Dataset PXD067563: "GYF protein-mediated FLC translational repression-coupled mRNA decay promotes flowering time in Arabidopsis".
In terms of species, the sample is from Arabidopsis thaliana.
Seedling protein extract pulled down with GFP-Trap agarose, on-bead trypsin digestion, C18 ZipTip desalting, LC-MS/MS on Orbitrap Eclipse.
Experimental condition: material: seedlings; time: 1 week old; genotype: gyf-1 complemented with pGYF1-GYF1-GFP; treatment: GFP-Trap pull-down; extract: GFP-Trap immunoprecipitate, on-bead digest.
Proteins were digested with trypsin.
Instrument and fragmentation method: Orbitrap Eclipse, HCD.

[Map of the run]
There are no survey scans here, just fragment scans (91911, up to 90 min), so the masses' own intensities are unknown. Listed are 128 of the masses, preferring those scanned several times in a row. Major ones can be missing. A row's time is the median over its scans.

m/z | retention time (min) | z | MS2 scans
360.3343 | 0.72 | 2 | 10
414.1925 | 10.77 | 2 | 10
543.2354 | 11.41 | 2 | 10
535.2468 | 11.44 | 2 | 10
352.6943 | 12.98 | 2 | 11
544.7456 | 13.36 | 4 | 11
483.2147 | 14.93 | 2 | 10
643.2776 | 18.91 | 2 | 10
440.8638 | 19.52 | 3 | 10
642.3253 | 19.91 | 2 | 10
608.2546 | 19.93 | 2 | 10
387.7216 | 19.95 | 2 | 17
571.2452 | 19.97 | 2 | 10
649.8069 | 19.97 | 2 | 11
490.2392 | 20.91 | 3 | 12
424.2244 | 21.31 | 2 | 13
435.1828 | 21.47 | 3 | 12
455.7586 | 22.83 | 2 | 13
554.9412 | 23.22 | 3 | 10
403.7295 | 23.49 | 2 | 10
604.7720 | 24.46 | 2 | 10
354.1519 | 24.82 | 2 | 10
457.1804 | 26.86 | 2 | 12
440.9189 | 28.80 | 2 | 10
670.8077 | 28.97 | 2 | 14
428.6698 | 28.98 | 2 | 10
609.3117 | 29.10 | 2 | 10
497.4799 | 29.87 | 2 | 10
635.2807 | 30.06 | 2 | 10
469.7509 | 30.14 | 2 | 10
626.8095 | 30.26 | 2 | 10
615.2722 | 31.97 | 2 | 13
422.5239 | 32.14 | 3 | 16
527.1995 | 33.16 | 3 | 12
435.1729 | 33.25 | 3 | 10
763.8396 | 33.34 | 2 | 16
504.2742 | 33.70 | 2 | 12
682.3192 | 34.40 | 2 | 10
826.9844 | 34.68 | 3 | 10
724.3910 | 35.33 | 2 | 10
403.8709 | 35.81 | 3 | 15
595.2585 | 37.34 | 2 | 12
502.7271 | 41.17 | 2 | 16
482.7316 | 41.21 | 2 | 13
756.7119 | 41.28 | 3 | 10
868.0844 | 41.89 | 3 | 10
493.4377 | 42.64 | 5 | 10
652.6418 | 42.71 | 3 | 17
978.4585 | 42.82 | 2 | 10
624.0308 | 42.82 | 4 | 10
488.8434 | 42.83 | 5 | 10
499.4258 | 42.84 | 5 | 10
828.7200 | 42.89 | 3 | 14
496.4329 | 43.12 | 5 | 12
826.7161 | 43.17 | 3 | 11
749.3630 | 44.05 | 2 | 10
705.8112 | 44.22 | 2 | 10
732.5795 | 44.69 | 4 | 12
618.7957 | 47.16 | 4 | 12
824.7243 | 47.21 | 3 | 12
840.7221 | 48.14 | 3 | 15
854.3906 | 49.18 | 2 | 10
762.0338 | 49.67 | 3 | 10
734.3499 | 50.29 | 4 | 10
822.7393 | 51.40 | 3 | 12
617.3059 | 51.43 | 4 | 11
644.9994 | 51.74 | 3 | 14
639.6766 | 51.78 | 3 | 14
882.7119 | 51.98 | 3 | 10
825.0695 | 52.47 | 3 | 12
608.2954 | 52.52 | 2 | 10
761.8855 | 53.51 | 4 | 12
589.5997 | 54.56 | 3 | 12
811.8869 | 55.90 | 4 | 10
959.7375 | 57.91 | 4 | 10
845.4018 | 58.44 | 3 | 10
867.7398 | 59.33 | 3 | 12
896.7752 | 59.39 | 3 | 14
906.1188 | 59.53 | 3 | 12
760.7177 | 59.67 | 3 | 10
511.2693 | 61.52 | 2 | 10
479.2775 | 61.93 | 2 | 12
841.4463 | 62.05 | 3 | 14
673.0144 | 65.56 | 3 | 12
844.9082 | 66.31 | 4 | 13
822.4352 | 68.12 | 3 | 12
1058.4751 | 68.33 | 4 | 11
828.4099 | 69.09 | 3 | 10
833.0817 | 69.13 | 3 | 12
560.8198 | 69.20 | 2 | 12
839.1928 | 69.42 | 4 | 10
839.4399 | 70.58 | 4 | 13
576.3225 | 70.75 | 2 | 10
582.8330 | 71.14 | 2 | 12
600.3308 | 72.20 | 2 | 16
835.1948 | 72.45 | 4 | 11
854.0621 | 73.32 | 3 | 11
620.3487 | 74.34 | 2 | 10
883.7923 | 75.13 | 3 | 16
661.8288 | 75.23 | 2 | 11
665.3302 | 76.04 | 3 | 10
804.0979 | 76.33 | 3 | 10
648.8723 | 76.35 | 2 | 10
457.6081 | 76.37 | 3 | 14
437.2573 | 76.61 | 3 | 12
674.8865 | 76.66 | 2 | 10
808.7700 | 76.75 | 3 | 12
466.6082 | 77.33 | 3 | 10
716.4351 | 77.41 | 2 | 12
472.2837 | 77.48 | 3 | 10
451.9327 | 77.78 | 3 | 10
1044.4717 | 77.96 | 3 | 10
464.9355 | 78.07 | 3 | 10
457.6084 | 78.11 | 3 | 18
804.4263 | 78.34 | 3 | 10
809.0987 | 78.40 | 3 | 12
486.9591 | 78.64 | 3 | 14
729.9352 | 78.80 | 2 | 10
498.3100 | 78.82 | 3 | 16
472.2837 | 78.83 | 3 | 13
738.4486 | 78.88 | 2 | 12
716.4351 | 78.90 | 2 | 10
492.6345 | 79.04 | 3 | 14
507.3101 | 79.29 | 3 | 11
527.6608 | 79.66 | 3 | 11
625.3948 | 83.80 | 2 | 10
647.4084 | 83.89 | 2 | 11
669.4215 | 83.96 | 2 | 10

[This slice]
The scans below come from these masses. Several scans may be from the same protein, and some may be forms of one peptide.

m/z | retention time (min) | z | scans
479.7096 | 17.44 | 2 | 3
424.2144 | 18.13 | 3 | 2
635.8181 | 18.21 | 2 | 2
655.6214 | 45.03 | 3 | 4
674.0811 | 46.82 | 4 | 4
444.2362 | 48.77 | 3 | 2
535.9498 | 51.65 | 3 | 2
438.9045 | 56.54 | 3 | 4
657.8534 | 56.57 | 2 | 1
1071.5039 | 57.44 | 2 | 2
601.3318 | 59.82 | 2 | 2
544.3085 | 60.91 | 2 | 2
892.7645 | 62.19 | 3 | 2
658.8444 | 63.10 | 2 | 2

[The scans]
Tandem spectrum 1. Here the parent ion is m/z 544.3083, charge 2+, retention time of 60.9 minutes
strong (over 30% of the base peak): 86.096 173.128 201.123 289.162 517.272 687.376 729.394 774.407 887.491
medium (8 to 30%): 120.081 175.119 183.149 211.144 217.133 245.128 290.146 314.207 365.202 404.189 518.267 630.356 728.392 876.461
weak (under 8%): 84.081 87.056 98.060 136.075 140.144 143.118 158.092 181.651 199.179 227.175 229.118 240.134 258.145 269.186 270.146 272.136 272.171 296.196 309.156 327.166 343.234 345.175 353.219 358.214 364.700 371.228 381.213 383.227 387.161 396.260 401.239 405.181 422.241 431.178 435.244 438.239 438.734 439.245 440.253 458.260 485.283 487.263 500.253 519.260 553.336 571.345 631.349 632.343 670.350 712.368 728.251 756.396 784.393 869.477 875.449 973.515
Annotated peaks: {"y1 +R": 175.119, "y3 +GG": 289.162, "y4 +D": 404.189, "y5 +I": 517.272, "y6 +I": 630.356, "y7 +G": 687.376, "y8 +S": 774.407, "y9 +L": 887.491, "b2 +SL": 201.123, "b3 +L": 314.207, "b4 +S": 401.239, "b5 +G": 458.260, "b6 +I": 571.345, "y1-NH3": 158.092, "y3-NH3": 272.136, "y4-NH3": 387.161, "y7-NH3": 670.350, "y8-H2O": 756.396, "y9-H2O": 869.477, "y9-H2O²⁺": 435.244, "b3-H2O": 296.196, "b4-H2O": 383.227, "b5-H2O": 440.253, "b6-H2O": 553.336, "a2": 173.128, "int(LL-CO)": 199.179, "int(LL)": 227.175, "int(ID)": 229.118, "int(LSG-H2O)": 240.134, "int(LSG)": 258.145, "int(LLSG)": 371.228, "Imm-L/I": 86.096}
Candidate sequences: {"SLLSGIIDGGR": "99%"}
From: GYF domain-containing protein (At1g24300, F4I982)

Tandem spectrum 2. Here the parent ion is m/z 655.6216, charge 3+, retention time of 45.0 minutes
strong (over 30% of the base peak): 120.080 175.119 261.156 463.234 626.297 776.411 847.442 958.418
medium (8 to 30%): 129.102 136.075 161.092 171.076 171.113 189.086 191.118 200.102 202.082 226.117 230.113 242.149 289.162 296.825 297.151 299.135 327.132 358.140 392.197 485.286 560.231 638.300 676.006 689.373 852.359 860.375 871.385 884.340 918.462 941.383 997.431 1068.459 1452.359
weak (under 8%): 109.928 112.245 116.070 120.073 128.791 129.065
Annotated peaks: {"y2 +NK": 261.156, "y3 +M": 392.197, "y4 +A": 463.234, "y5 +Y": 626.297, "y7 +NM": 871.385, "y8 +S": 958.418, "b2 +ST": 189.086, "b5 +QNE": 560.231, "b8 +TQA": 860.375, "y1-H2O": 129.102, "y8-NH3": 941.383, "b2-H2O": 171.076, "b3-H2O": 299.135, "a2": 161.092, "int(QA)": 200.102, "int(SN)": 202.082, "int(TQ)": 230.113, "Imm-F": 120.080, "Imm-Y": 136.075}
Candidate sequences: {"STQNETQAFSNMYAMNK": "99%"}
From: GYF domain-containing protein (At1g24300, F4I982)

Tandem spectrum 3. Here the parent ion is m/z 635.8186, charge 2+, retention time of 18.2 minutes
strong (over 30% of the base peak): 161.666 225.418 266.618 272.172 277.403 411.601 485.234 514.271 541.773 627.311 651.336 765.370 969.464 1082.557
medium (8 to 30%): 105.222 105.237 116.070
Annotated peaks: {"y2 +PR": 272.172, "y4 +QN": 514.271, "y5 +H": 651.336, "y6 +N": 765.370, "y8 +GF": 969.464, "y8²⁺": 485.234, "y9 +L": 1082.557, "y9²⁺": 541.773, "prec-NH3²⁺": 627.311}
Candidate sequences: {"STLGFNHQNPR": "99%"}
From: GYF domain-containing protein (At1g24300, F4I982)

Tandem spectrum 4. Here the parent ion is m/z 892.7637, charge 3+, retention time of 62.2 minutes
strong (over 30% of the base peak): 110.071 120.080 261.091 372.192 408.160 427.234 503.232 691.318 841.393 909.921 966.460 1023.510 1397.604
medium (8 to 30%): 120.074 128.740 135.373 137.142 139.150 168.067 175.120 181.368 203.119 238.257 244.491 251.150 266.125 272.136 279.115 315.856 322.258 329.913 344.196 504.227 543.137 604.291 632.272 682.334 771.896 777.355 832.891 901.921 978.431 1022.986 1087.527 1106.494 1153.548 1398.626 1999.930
Annotated peaks: {"y1 +R": 175.120, "y5": 604.291, "y6 +S": 691.318, "y9 +SAE": 978.431, "y10 +Q": 1106.494, "y13 +PGH": 1397.604, "y14²⁺ +R": 777.355, "y15²⁺ +Q": 841.393, "y16²⁺ +H": 909.921, "y17²⁺ +L": 966.460, "y19²⁺ +EL": 1087.527, "b3 +(-17.03)-QLF": 372.192, "b4 +M": 503.232, "b5 +E": 632.272, "y2-NH3": 272.136, "y15-NH3²⁺": 832.891, "a3": 344.196, "int(LH)": 251.150, "int(ME)": 261.091, "int(HQ)": 266.125, "int(FM)": 279.115, "int(FME)": 408.160, "Imm-H": 110.071, "Imm-F": 120.080}
Candidate sequences: {"(-17.03)-QLFMELLHQRPGHQSAESPSMNR": "99%"}
From: GYF domain-containing protein (At1g24300, F4I982)

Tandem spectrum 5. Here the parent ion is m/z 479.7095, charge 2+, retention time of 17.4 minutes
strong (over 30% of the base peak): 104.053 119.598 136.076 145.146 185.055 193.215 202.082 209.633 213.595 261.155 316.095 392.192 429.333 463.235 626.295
Relative to scan 2, the neutral mass is about 1006.44 Da lighter. Shared peaks include scan 2's y2, y3, y4 and y5.
Annotated peaks: {"y2 +NK": 261.155, "y3 +M": 392.192, "y4 +A": 463.235, "y5 +Y": 626.295, "b2 +SN": 202.082, "b2-NH3": 185.055, "b3-NH3": 316.095, "Imm-M": 104.053, "Imm-Y": 136.076}
Candidate sequences: {"SNMYAMNK": "99%"}
From: GYF domain-containing protein (At1g24300, F4I982)

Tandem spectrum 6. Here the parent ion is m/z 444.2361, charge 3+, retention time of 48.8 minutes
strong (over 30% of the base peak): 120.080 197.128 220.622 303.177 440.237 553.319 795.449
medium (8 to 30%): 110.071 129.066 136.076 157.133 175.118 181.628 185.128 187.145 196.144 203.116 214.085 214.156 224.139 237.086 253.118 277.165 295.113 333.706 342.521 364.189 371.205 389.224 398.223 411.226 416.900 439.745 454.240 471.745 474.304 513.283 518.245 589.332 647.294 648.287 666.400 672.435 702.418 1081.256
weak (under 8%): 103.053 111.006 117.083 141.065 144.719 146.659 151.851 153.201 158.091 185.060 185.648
Annotated peaks: {"y1 +R": 175.118, "y2 +Q": 303.177, "y3 +H": 440.237, "y3²⁺": 220.622, "y4 +L": 553.319, "y4²⁺": 277.165, "y5 +L": 666.400, "y5²⁺": 333.706, "y6 +E": 795.449, "y6²⁺": 398.223, "y7²⁺ +M(+15.99)": 471.745, "b3 +QLF": 389.224, "y1-NH3": 158.091, "y7-CH4SO²⁺": 439.745, "b2-H2O": 224.139, "b3-H2O": 371.205, "b4-H2O": 518.245, "b5-H2O": 647.294, "a2": 214.156, "int(FM(+15.99))": 295.113, "Imm-H": 110.071, "Imm-F": 120.080}
Candidate sequences: {"QLFM(+15.99)ELLHQR": "99%"}
From: GYF domain-containing protein (At1g24300, F4I982)

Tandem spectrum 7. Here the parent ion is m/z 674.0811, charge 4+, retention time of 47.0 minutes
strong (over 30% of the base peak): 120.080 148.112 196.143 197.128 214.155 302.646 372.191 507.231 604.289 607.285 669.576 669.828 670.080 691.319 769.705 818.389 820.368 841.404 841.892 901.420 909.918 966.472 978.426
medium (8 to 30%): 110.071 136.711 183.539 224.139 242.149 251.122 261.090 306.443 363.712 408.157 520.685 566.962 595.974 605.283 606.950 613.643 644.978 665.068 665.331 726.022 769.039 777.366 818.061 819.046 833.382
Against scan 4, the neutral mass is about 17.03 Da heavier. The peaks in common include that scan's y5, y6, y9, y14²⁺, y15²⁺, y16²⁺ and y17²⁺.
Annotated peaks: {"y4": 507.231, "y5 +P": 604.289, "y5²⁺": 302.646, "y6 +S": 691.319, "y7 +E": 820.368, "y9 +SA": 978.426, "y14²⁺": 777.366, "y15²⁺ +Q": 841.404, "y16²⁺ +H": 909.918, "y16³⁺": 606.950, "y17²⁺ +L": 966.472, "y20³⁺ +MEL": 769.039, "y21³⁺ +F": 818.061, "b2 +QL": 242.149, "y16-NH3²⁺": 901.420, "b2-H2O": 224.139, "b3-NH3": 372.191, "a2": 214.155, "prec-H2O⁴⁺": 669.576, "prec-NH3⁴⁺": 669.828, "int(ME)": 261.090, "int(FME)": 408.157, "Imm-H": 110.071, "Imm-F": 120.080, "y16³⁺ 13C": 607.285, "prec-NH3⁴⁺ 13C": 670.080, "y21³⁺ 13C": 818.389}
Candidate sequences: {"QLFMELLHQRPGHQSAESPSMNR": "99%"}
From: GYF domain-containing protein (At1g24300, F4I982)

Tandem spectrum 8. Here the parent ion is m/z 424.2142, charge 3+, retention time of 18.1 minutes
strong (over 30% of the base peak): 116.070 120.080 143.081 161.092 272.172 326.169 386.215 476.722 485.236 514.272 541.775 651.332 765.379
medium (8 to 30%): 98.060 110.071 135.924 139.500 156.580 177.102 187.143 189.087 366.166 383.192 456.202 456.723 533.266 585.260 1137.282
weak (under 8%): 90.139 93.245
The same neutral mass as scan 3, in a different charge state and at about the same time. Shared peaks include that scan's y2, y4, y5, y6, y8²⁺ and y9²⁺.
Annotated peaks: {"y2 +PR": 272.172, "y3 +N": 386.215, "y4 +Q": 514.272, "y5 +H": 651.332, "y5²⁺": 326.169, "y6 +N": 765.379, "y6²⁺": 383.192, "y7²⁺ +F": 456.723, "y8²⁺ +G": 485.236, "y9²⁺ +L": 541.775, "b2 +ST": 189.087, "y8-NH3²⁺": 476.722, "y9-NH3²⁺": 533.266, "a2": 161.092, "int(GFNH)": 456.202, "Imm-H": 110.071, "Imm-F": 120.080}
Candidate sequences: {"STLGFNHQNPR": "99%"}
From: GYF domain-containing protein (At1g24300, F4I982)

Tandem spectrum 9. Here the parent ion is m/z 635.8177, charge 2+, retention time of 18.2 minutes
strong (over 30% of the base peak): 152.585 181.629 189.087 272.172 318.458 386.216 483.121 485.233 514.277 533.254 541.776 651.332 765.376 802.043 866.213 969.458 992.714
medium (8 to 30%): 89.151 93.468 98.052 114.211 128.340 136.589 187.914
The same neutral mass as scan 8, in a different charge state and at about the same time. The peaks in common include that scan's b2, y2, y3, y4, y5, y6, y8²⁺ and y9²⁺.
Annotated peaks: {"y2 +PR": 272.172, "y3 +N": 386.216, "y4 +Q": 514.277, "y5 +H": 651.332, "y6 +N": 765.376, "y8 +GF": 969.458, "y8²⁺": 485.233, "y9²⁺ +L": 541.776, "b2 +ST": 189.087}
Candidate sequences: {"STLGFNHQNPR": "99%"}
From: GYF domain-containing protein (At1g24300, F4I982)

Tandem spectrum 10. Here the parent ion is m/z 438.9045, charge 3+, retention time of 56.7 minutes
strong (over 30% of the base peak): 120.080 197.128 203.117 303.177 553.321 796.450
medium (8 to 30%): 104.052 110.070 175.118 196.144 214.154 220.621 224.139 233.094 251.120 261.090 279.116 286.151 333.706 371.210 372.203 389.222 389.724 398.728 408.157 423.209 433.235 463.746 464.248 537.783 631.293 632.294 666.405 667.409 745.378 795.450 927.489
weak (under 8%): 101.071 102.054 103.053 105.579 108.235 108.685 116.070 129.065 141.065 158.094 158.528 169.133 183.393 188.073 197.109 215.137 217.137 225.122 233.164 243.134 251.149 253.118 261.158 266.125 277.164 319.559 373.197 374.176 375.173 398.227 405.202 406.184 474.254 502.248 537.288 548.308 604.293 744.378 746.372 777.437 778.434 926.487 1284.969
Against scan 6, this peptide measures about 15.99 Da lighter. The peaks in common include scan 6's y2, y3²⁺, y4, y4²⁺, y5, y5²⁺, y6 and y6²⁺. Moved by the same mass, divided by the ion's charge: scan 6's y7²⁺ to 463.746.
Annotated peaks: {"y1 +R": 175.118, "y2 +Q": 303.177, "y3²⁺ +H": 220.621, "y4 +L": 553.321, "y4²⁺": 277.164, "y5 +L": 666.405, "y5²⁺": 333.706, "y6 +E": 795.450, "y6²⁺": 398.227, "y7 +M": 926.487, "y7²⁺": 463.746, "y8²⁺ +F": 537.288, "b3 +QLF": 389.222, "y1-NH3": 158.094, "y2-NH3": 286.151, "y3-NH3": 423.209, "y6-H2O": 777.437, "b2-H2O": 224.139, "b2-NH3": 225.122, "b3-H2O": 371.210, "b4-H2O": 502.248, "b5-H2O": 631.293, "b6-H2O": 744.378, "a1": 101.071, "a2": 214.154, "prec-NH3³⁺": 433.235, "int(EL-CO)": 215.137, "int(ME-CO)": 233.094, "int(LF-CO)": 233.164, "int(EL)": 243.134, "int(FM-CO)": 251.120, "int(LH)": 251.149, "int(ME)": 261.090, "int(LF)": 261.158, "int(HQ)": 266.125, "int(FM)": 279.116, "int(MEL)": 374.176, "int(FME)": 408.157, "Imm-E": 102.054, "Imm-M": 104.052, "Imm-H": 110.070, "Imm-F": 120.080}
Candidate sequences: {"QLFMELLHQR": "99%"}
From: GYF domain-containing protein (At1g24300, F4I982)

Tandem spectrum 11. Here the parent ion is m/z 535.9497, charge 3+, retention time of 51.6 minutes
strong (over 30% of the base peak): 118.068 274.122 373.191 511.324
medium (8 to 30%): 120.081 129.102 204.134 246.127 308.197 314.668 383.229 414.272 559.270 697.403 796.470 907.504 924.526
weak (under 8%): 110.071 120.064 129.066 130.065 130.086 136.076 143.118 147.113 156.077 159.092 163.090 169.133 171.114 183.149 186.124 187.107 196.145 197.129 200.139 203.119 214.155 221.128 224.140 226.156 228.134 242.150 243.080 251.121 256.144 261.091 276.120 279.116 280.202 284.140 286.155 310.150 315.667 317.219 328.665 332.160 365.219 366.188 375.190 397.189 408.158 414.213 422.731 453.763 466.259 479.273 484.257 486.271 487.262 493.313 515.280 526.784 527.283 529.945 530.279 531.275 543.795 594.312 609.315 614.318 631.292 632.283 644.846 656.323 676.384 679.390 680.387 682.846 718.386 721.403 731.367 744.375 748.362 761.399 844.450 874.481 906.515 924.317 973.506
Against scan 10, this peptide measures about 291.14 Da heavier. Moved by the same mass, divided by the ion's charge: scan 10's y1 to 466.259 (y4 here), y2 to 594.312 (y5 here), y3²⁺ to 366.188 (y6²⁺ here), y4 to 844.450 (y7 here), y4²⁺ to 422.731 (y7²⁺ here).
Annotated peaks: {"y1 +H": 156.077, "y3 +PG": 310.150, "y4 +R": 466.259, "y5 +Q": 594.312, "y6 +H": 731.367, "y6²⁺": 366.188, "y7 +L": 844.450, "y7²⁺": 422.731, "y8²⁺ +L": 479.273, "y9²⁺ +E": 543.795, "y10²⁺ +M": 609.315, "y11²⁺ +F": 682.846, "b2 +QL": 242.150, "y7-NH3²⁺": 414.213, "b2-H2O": 224.140, "b5-H2O": 631.292, "b5-NH3": 632.283, "b6-H2O": 744.375, "a2": 214.155, "prec-H2O³⁺": 529.945, "prec-NH3³⁺": 530.279, "Imm-H": 110.071, "Imm-F": 120.081}
Candidate sequences: {"QLFMELLHQRPGH": "90%"}
From: GYF domain-containing protein (At1g24300, F4I982)

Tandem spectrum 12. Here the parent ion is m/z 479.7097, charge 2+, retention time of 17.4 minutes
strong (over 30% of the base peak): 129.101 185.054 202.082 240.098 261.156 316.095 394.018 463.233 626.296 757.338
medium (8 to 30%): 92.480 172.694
Same precursor as scan 5 and at about the same time. Recurring here: that scan's b2, y2, y4 and y5.
Annotated peaks: {"y2 +NK": 261.156, "y4 +AM": 463.233, "y5 +Y": 626.296, "y6 +M": 757.338, "b2 +SN": 202.082, "y1-H2O": 129.101, "b2-NH3": 185.054, "b3-NH3": 316.095}
Candidate sequences: {"SNMYAMNK": "99%"}
From: GYF domain-containing protein (At1g24300, F4I982)

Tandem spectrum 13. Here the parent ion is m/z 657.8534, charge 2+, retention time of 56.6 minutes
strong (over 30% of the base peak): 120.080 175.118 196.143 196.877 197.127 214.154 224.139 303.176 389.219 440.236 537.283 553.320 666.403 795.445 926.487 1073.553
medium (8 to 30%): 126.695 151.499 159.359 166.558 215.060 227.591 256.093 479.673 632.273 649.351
The same neutral mass as scan 10, at another charge and at about the same time. The peaks in common include scan 10's b3, y1, y2, y4, y5, y6, y7 and y8²⁺.
Annotated peaks: {"y1 +R": 175.118, "y2 +Q": 303.176, "y3 +H": 440.236, "y4 +L": 553.320, "y5 +L": 666.403, "y6 +E": 795.445, "y7 +M": 926.487, "y8 +F": 1073.553, "y8²⁺": 537.283, "b3 +QLF": 389.219, "b2-H2O": 224.139, "b5-NH3": 632.273, "a2": 214.154, "Imm-F": 120.080}
Candidate sequences: {"QLFMELLHQR": "99%"}
From: GYF domain-containing protein (At1g24300, F4I982)

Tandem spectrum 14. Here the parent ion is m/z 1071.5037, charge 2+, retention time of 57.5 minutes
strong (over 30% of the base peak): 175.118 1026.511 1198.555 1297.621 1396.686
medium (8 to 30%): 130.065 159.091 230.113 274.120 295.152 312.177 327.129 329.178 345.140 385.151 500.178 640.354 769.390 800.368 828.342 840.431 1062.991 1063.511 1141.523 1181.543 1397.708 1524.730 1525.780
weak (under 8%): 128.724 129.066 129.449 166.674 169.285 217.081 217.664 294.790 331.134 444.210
Annotated peaks: {"y1 +R": 175.118, "y2 +H": 312.177, "y5 +SQL": 640.354, "y6 +E": 769.390, "y7 +A": 840.431, "y8 +W": 1026.511, "y9 +D": 1141.523, "y10 +G": 1198.555, "y11 +V": 1297.621, "y12 +V": 1396.686, "y13 +Q": 1524.730, "b2 +WS": 274.120, "b3 +G": 331.134, "y2-NH3": 295.152, "y10-NH3": 1181.543, "b8-NH3": 828.342, "prec-NH3²⁺": 1062.991, "int(GA)": 129.066, "int(DT)": 217.081, "int(TQ)": 230.113, "int(DTQ-H2O)": 327.129, "int(TQV)": 329.178, "int(DTQ)": 345.140, "int(DTQV)": 444.210, "Imm-W": 159.091}
Candidate sequences: {"WSGADTQVVGDWAESQLHR": "99%"}
From: GYF domain-containing protein (At1g24300, F4I982)

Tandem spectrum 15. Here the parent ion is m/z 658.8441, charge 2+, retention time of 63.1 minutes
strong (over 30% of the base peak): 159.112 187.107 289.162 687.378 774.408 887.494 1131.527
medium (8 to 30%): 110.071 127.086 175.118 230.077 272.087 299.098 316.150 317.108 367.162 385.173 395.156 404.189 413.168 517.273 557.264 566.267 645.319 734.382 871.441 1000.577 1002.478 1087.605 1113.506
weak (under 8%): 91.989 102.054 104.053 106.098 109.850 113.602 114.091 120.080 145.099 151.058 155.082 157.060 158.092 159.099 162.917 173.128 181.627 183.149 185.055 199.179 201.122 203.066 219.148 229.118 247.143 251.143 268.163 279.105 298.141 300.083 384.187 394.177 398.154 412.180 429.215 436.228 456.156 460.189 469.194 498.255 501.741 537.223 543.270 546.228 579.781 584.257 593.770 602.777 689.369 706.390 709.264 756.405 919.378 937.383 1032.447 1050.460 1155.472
Compared with scan 1, the neutral mass is about 229.07 Da heavier. Recurring here: that scan's y1, y3, y4, y5, y7, y8 and y9.
Annotated peaks: {"y1 +R": 175.118, "y3 +GG": 289.162, "y4 +D": 404.189, "y5 +I": 517.273, "y7 +GI": 687.378, "y8 +S": 774.408, "y9 +L": 887.494, "y10 +L": 1000.577, "y11 +S": 1087.605, "b2 +NN(+0.98)": 230.077, "b3 +S": 317.108, "y1-NH3": 158.092, "y8-H2O": 756.405, "b3-H2O": 299.098, "b3-NH3": 300.083, "b4-H2O": 412.180, "b4-NH3": 413.168, "int(N(+0.98)SL-H2O)": 298.141, "int(N(+0.98)SL)": 316.150}
Candidate sequences: {"NN(+0.98)SLLSGIIDGGR": "90%", "N(+0.98)NSLLSGIIDGGR": "10%"}
From: GYF domain-containing protein (At1g24300, F4I982)

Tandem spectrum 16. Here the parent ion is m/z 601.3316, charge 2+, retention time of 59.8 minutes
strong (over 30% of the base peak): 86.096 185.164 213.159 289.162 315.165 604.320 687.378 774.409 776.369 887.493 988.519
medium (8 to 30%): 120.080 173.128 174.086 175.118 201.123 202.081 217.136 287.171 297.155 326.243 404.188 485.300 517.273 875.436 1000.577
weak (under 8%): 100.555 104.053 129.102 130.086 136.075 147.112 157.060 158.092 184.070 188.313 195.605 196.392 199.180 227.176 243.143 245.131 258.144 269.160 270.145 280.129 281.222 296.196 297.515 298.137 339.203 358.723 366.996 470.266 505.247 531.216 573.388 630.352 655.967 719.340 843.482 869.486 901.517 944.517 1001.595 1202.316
Compared with scan 1, this peptide measures about 114.05 Da heavier. Shared peaks include that scan's y1, y3, y4, y5, y6, y7, y8 and y9. Moved by the same mass: that scan's b2 to 315.165 (b3 here).
Annotated peaks: {"y1 +R": 175.118, "y3 +GG": 289.162, "y4 +D": 404.188, "y5 +I": 517.273, "y6 +I": 630.352, "y7 +G": 687.378, "y8 +S": 774.409, "y9 +L": 887.493, "y10 +L": 1000.577, "b2 +NS": 202.081, "b3 +L": 315.165, "y1-NH3": 158.092, "y9-H2O": 869.486, "b2-H2O": 184.070, "b3-H2O": 297.155, "b3-NH3": 298.137, "a2": 174.086, "a3": 287.171, "int(SL-CO)": 173.128, "int(LL-CO)": 199.180, "int(SL)": 201.123, "int(LL)": 227.176, "int(LSG)": 258.144, "Imm-L/I": 86.096}
Candidate sequences: {"NSLLSGIIDGGR": "99%"}
From: GYF domain-containing protein (At1g24300, F4I982)

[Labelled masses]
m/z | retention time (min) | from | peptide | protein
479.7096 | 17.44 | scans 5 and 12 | SNMYAMNK | GYF domain-containing protein (F4I982)
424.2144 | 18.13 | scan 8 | STLGFNHQNPR | GYF domain-containing protein (F4I982)
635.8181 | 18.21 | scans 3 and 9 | STLGFNHQNPR | GYF domain-containing protein (F4I982)
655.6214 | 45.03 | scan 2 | STQNETQAFSNMYAMNK | GYF domain-containing protein (F4I982)
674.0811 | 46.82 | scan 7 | QLFMELLHQRPGHQSAESPSMNR | GYF domain-containing protein (F4I982)
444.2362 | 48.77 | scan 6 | QLFM(+15.99)ELLHQR | GYF domain-containing protein (F4I982)
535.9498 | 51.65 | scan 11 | QLFMELLHQRPGH | GYF domain-containing protein (F4I982)
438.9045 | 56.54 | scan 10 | QLFMELLHQR | GYF domain-containing protein (F4I982)
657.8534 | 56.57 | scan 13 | QLFMELLHQR | GYF domain-containing protein (F4I982)
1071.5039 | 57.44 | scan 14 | WSGADTQVVGDWAESQLHR | GYF domain-containing protein (F4I982)
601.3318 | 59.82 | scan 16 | NSLLSGIIDGGR | GYF domain-containing protein (F4I982)
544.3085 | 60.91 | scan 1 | SLLSGIIDGGR | GYF domain-containing protein (F4I982)
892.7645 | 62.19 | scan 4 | (-17.03)-QLFMELLHQRPGHQSAESPSMNR | GYF domain-containing protein (F4I982)
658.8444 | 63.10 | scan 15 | NN(+0.98)SLLSGIIDGGR (site uncertain) | GYF domain-containing protein (F4I982)

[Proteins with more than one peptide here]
- Scans 1, 2, 3, 4, 5, 6, 7, 8, 9, 10, 11, 12, 13, 14, 15 and 16: 10 peptides of GYF domain-containing protein (At1g24300, F4I982). These scans cover residues 1089-1099, 1117-1135, 1171-1193 and 1254-1283 of its 1490 residues.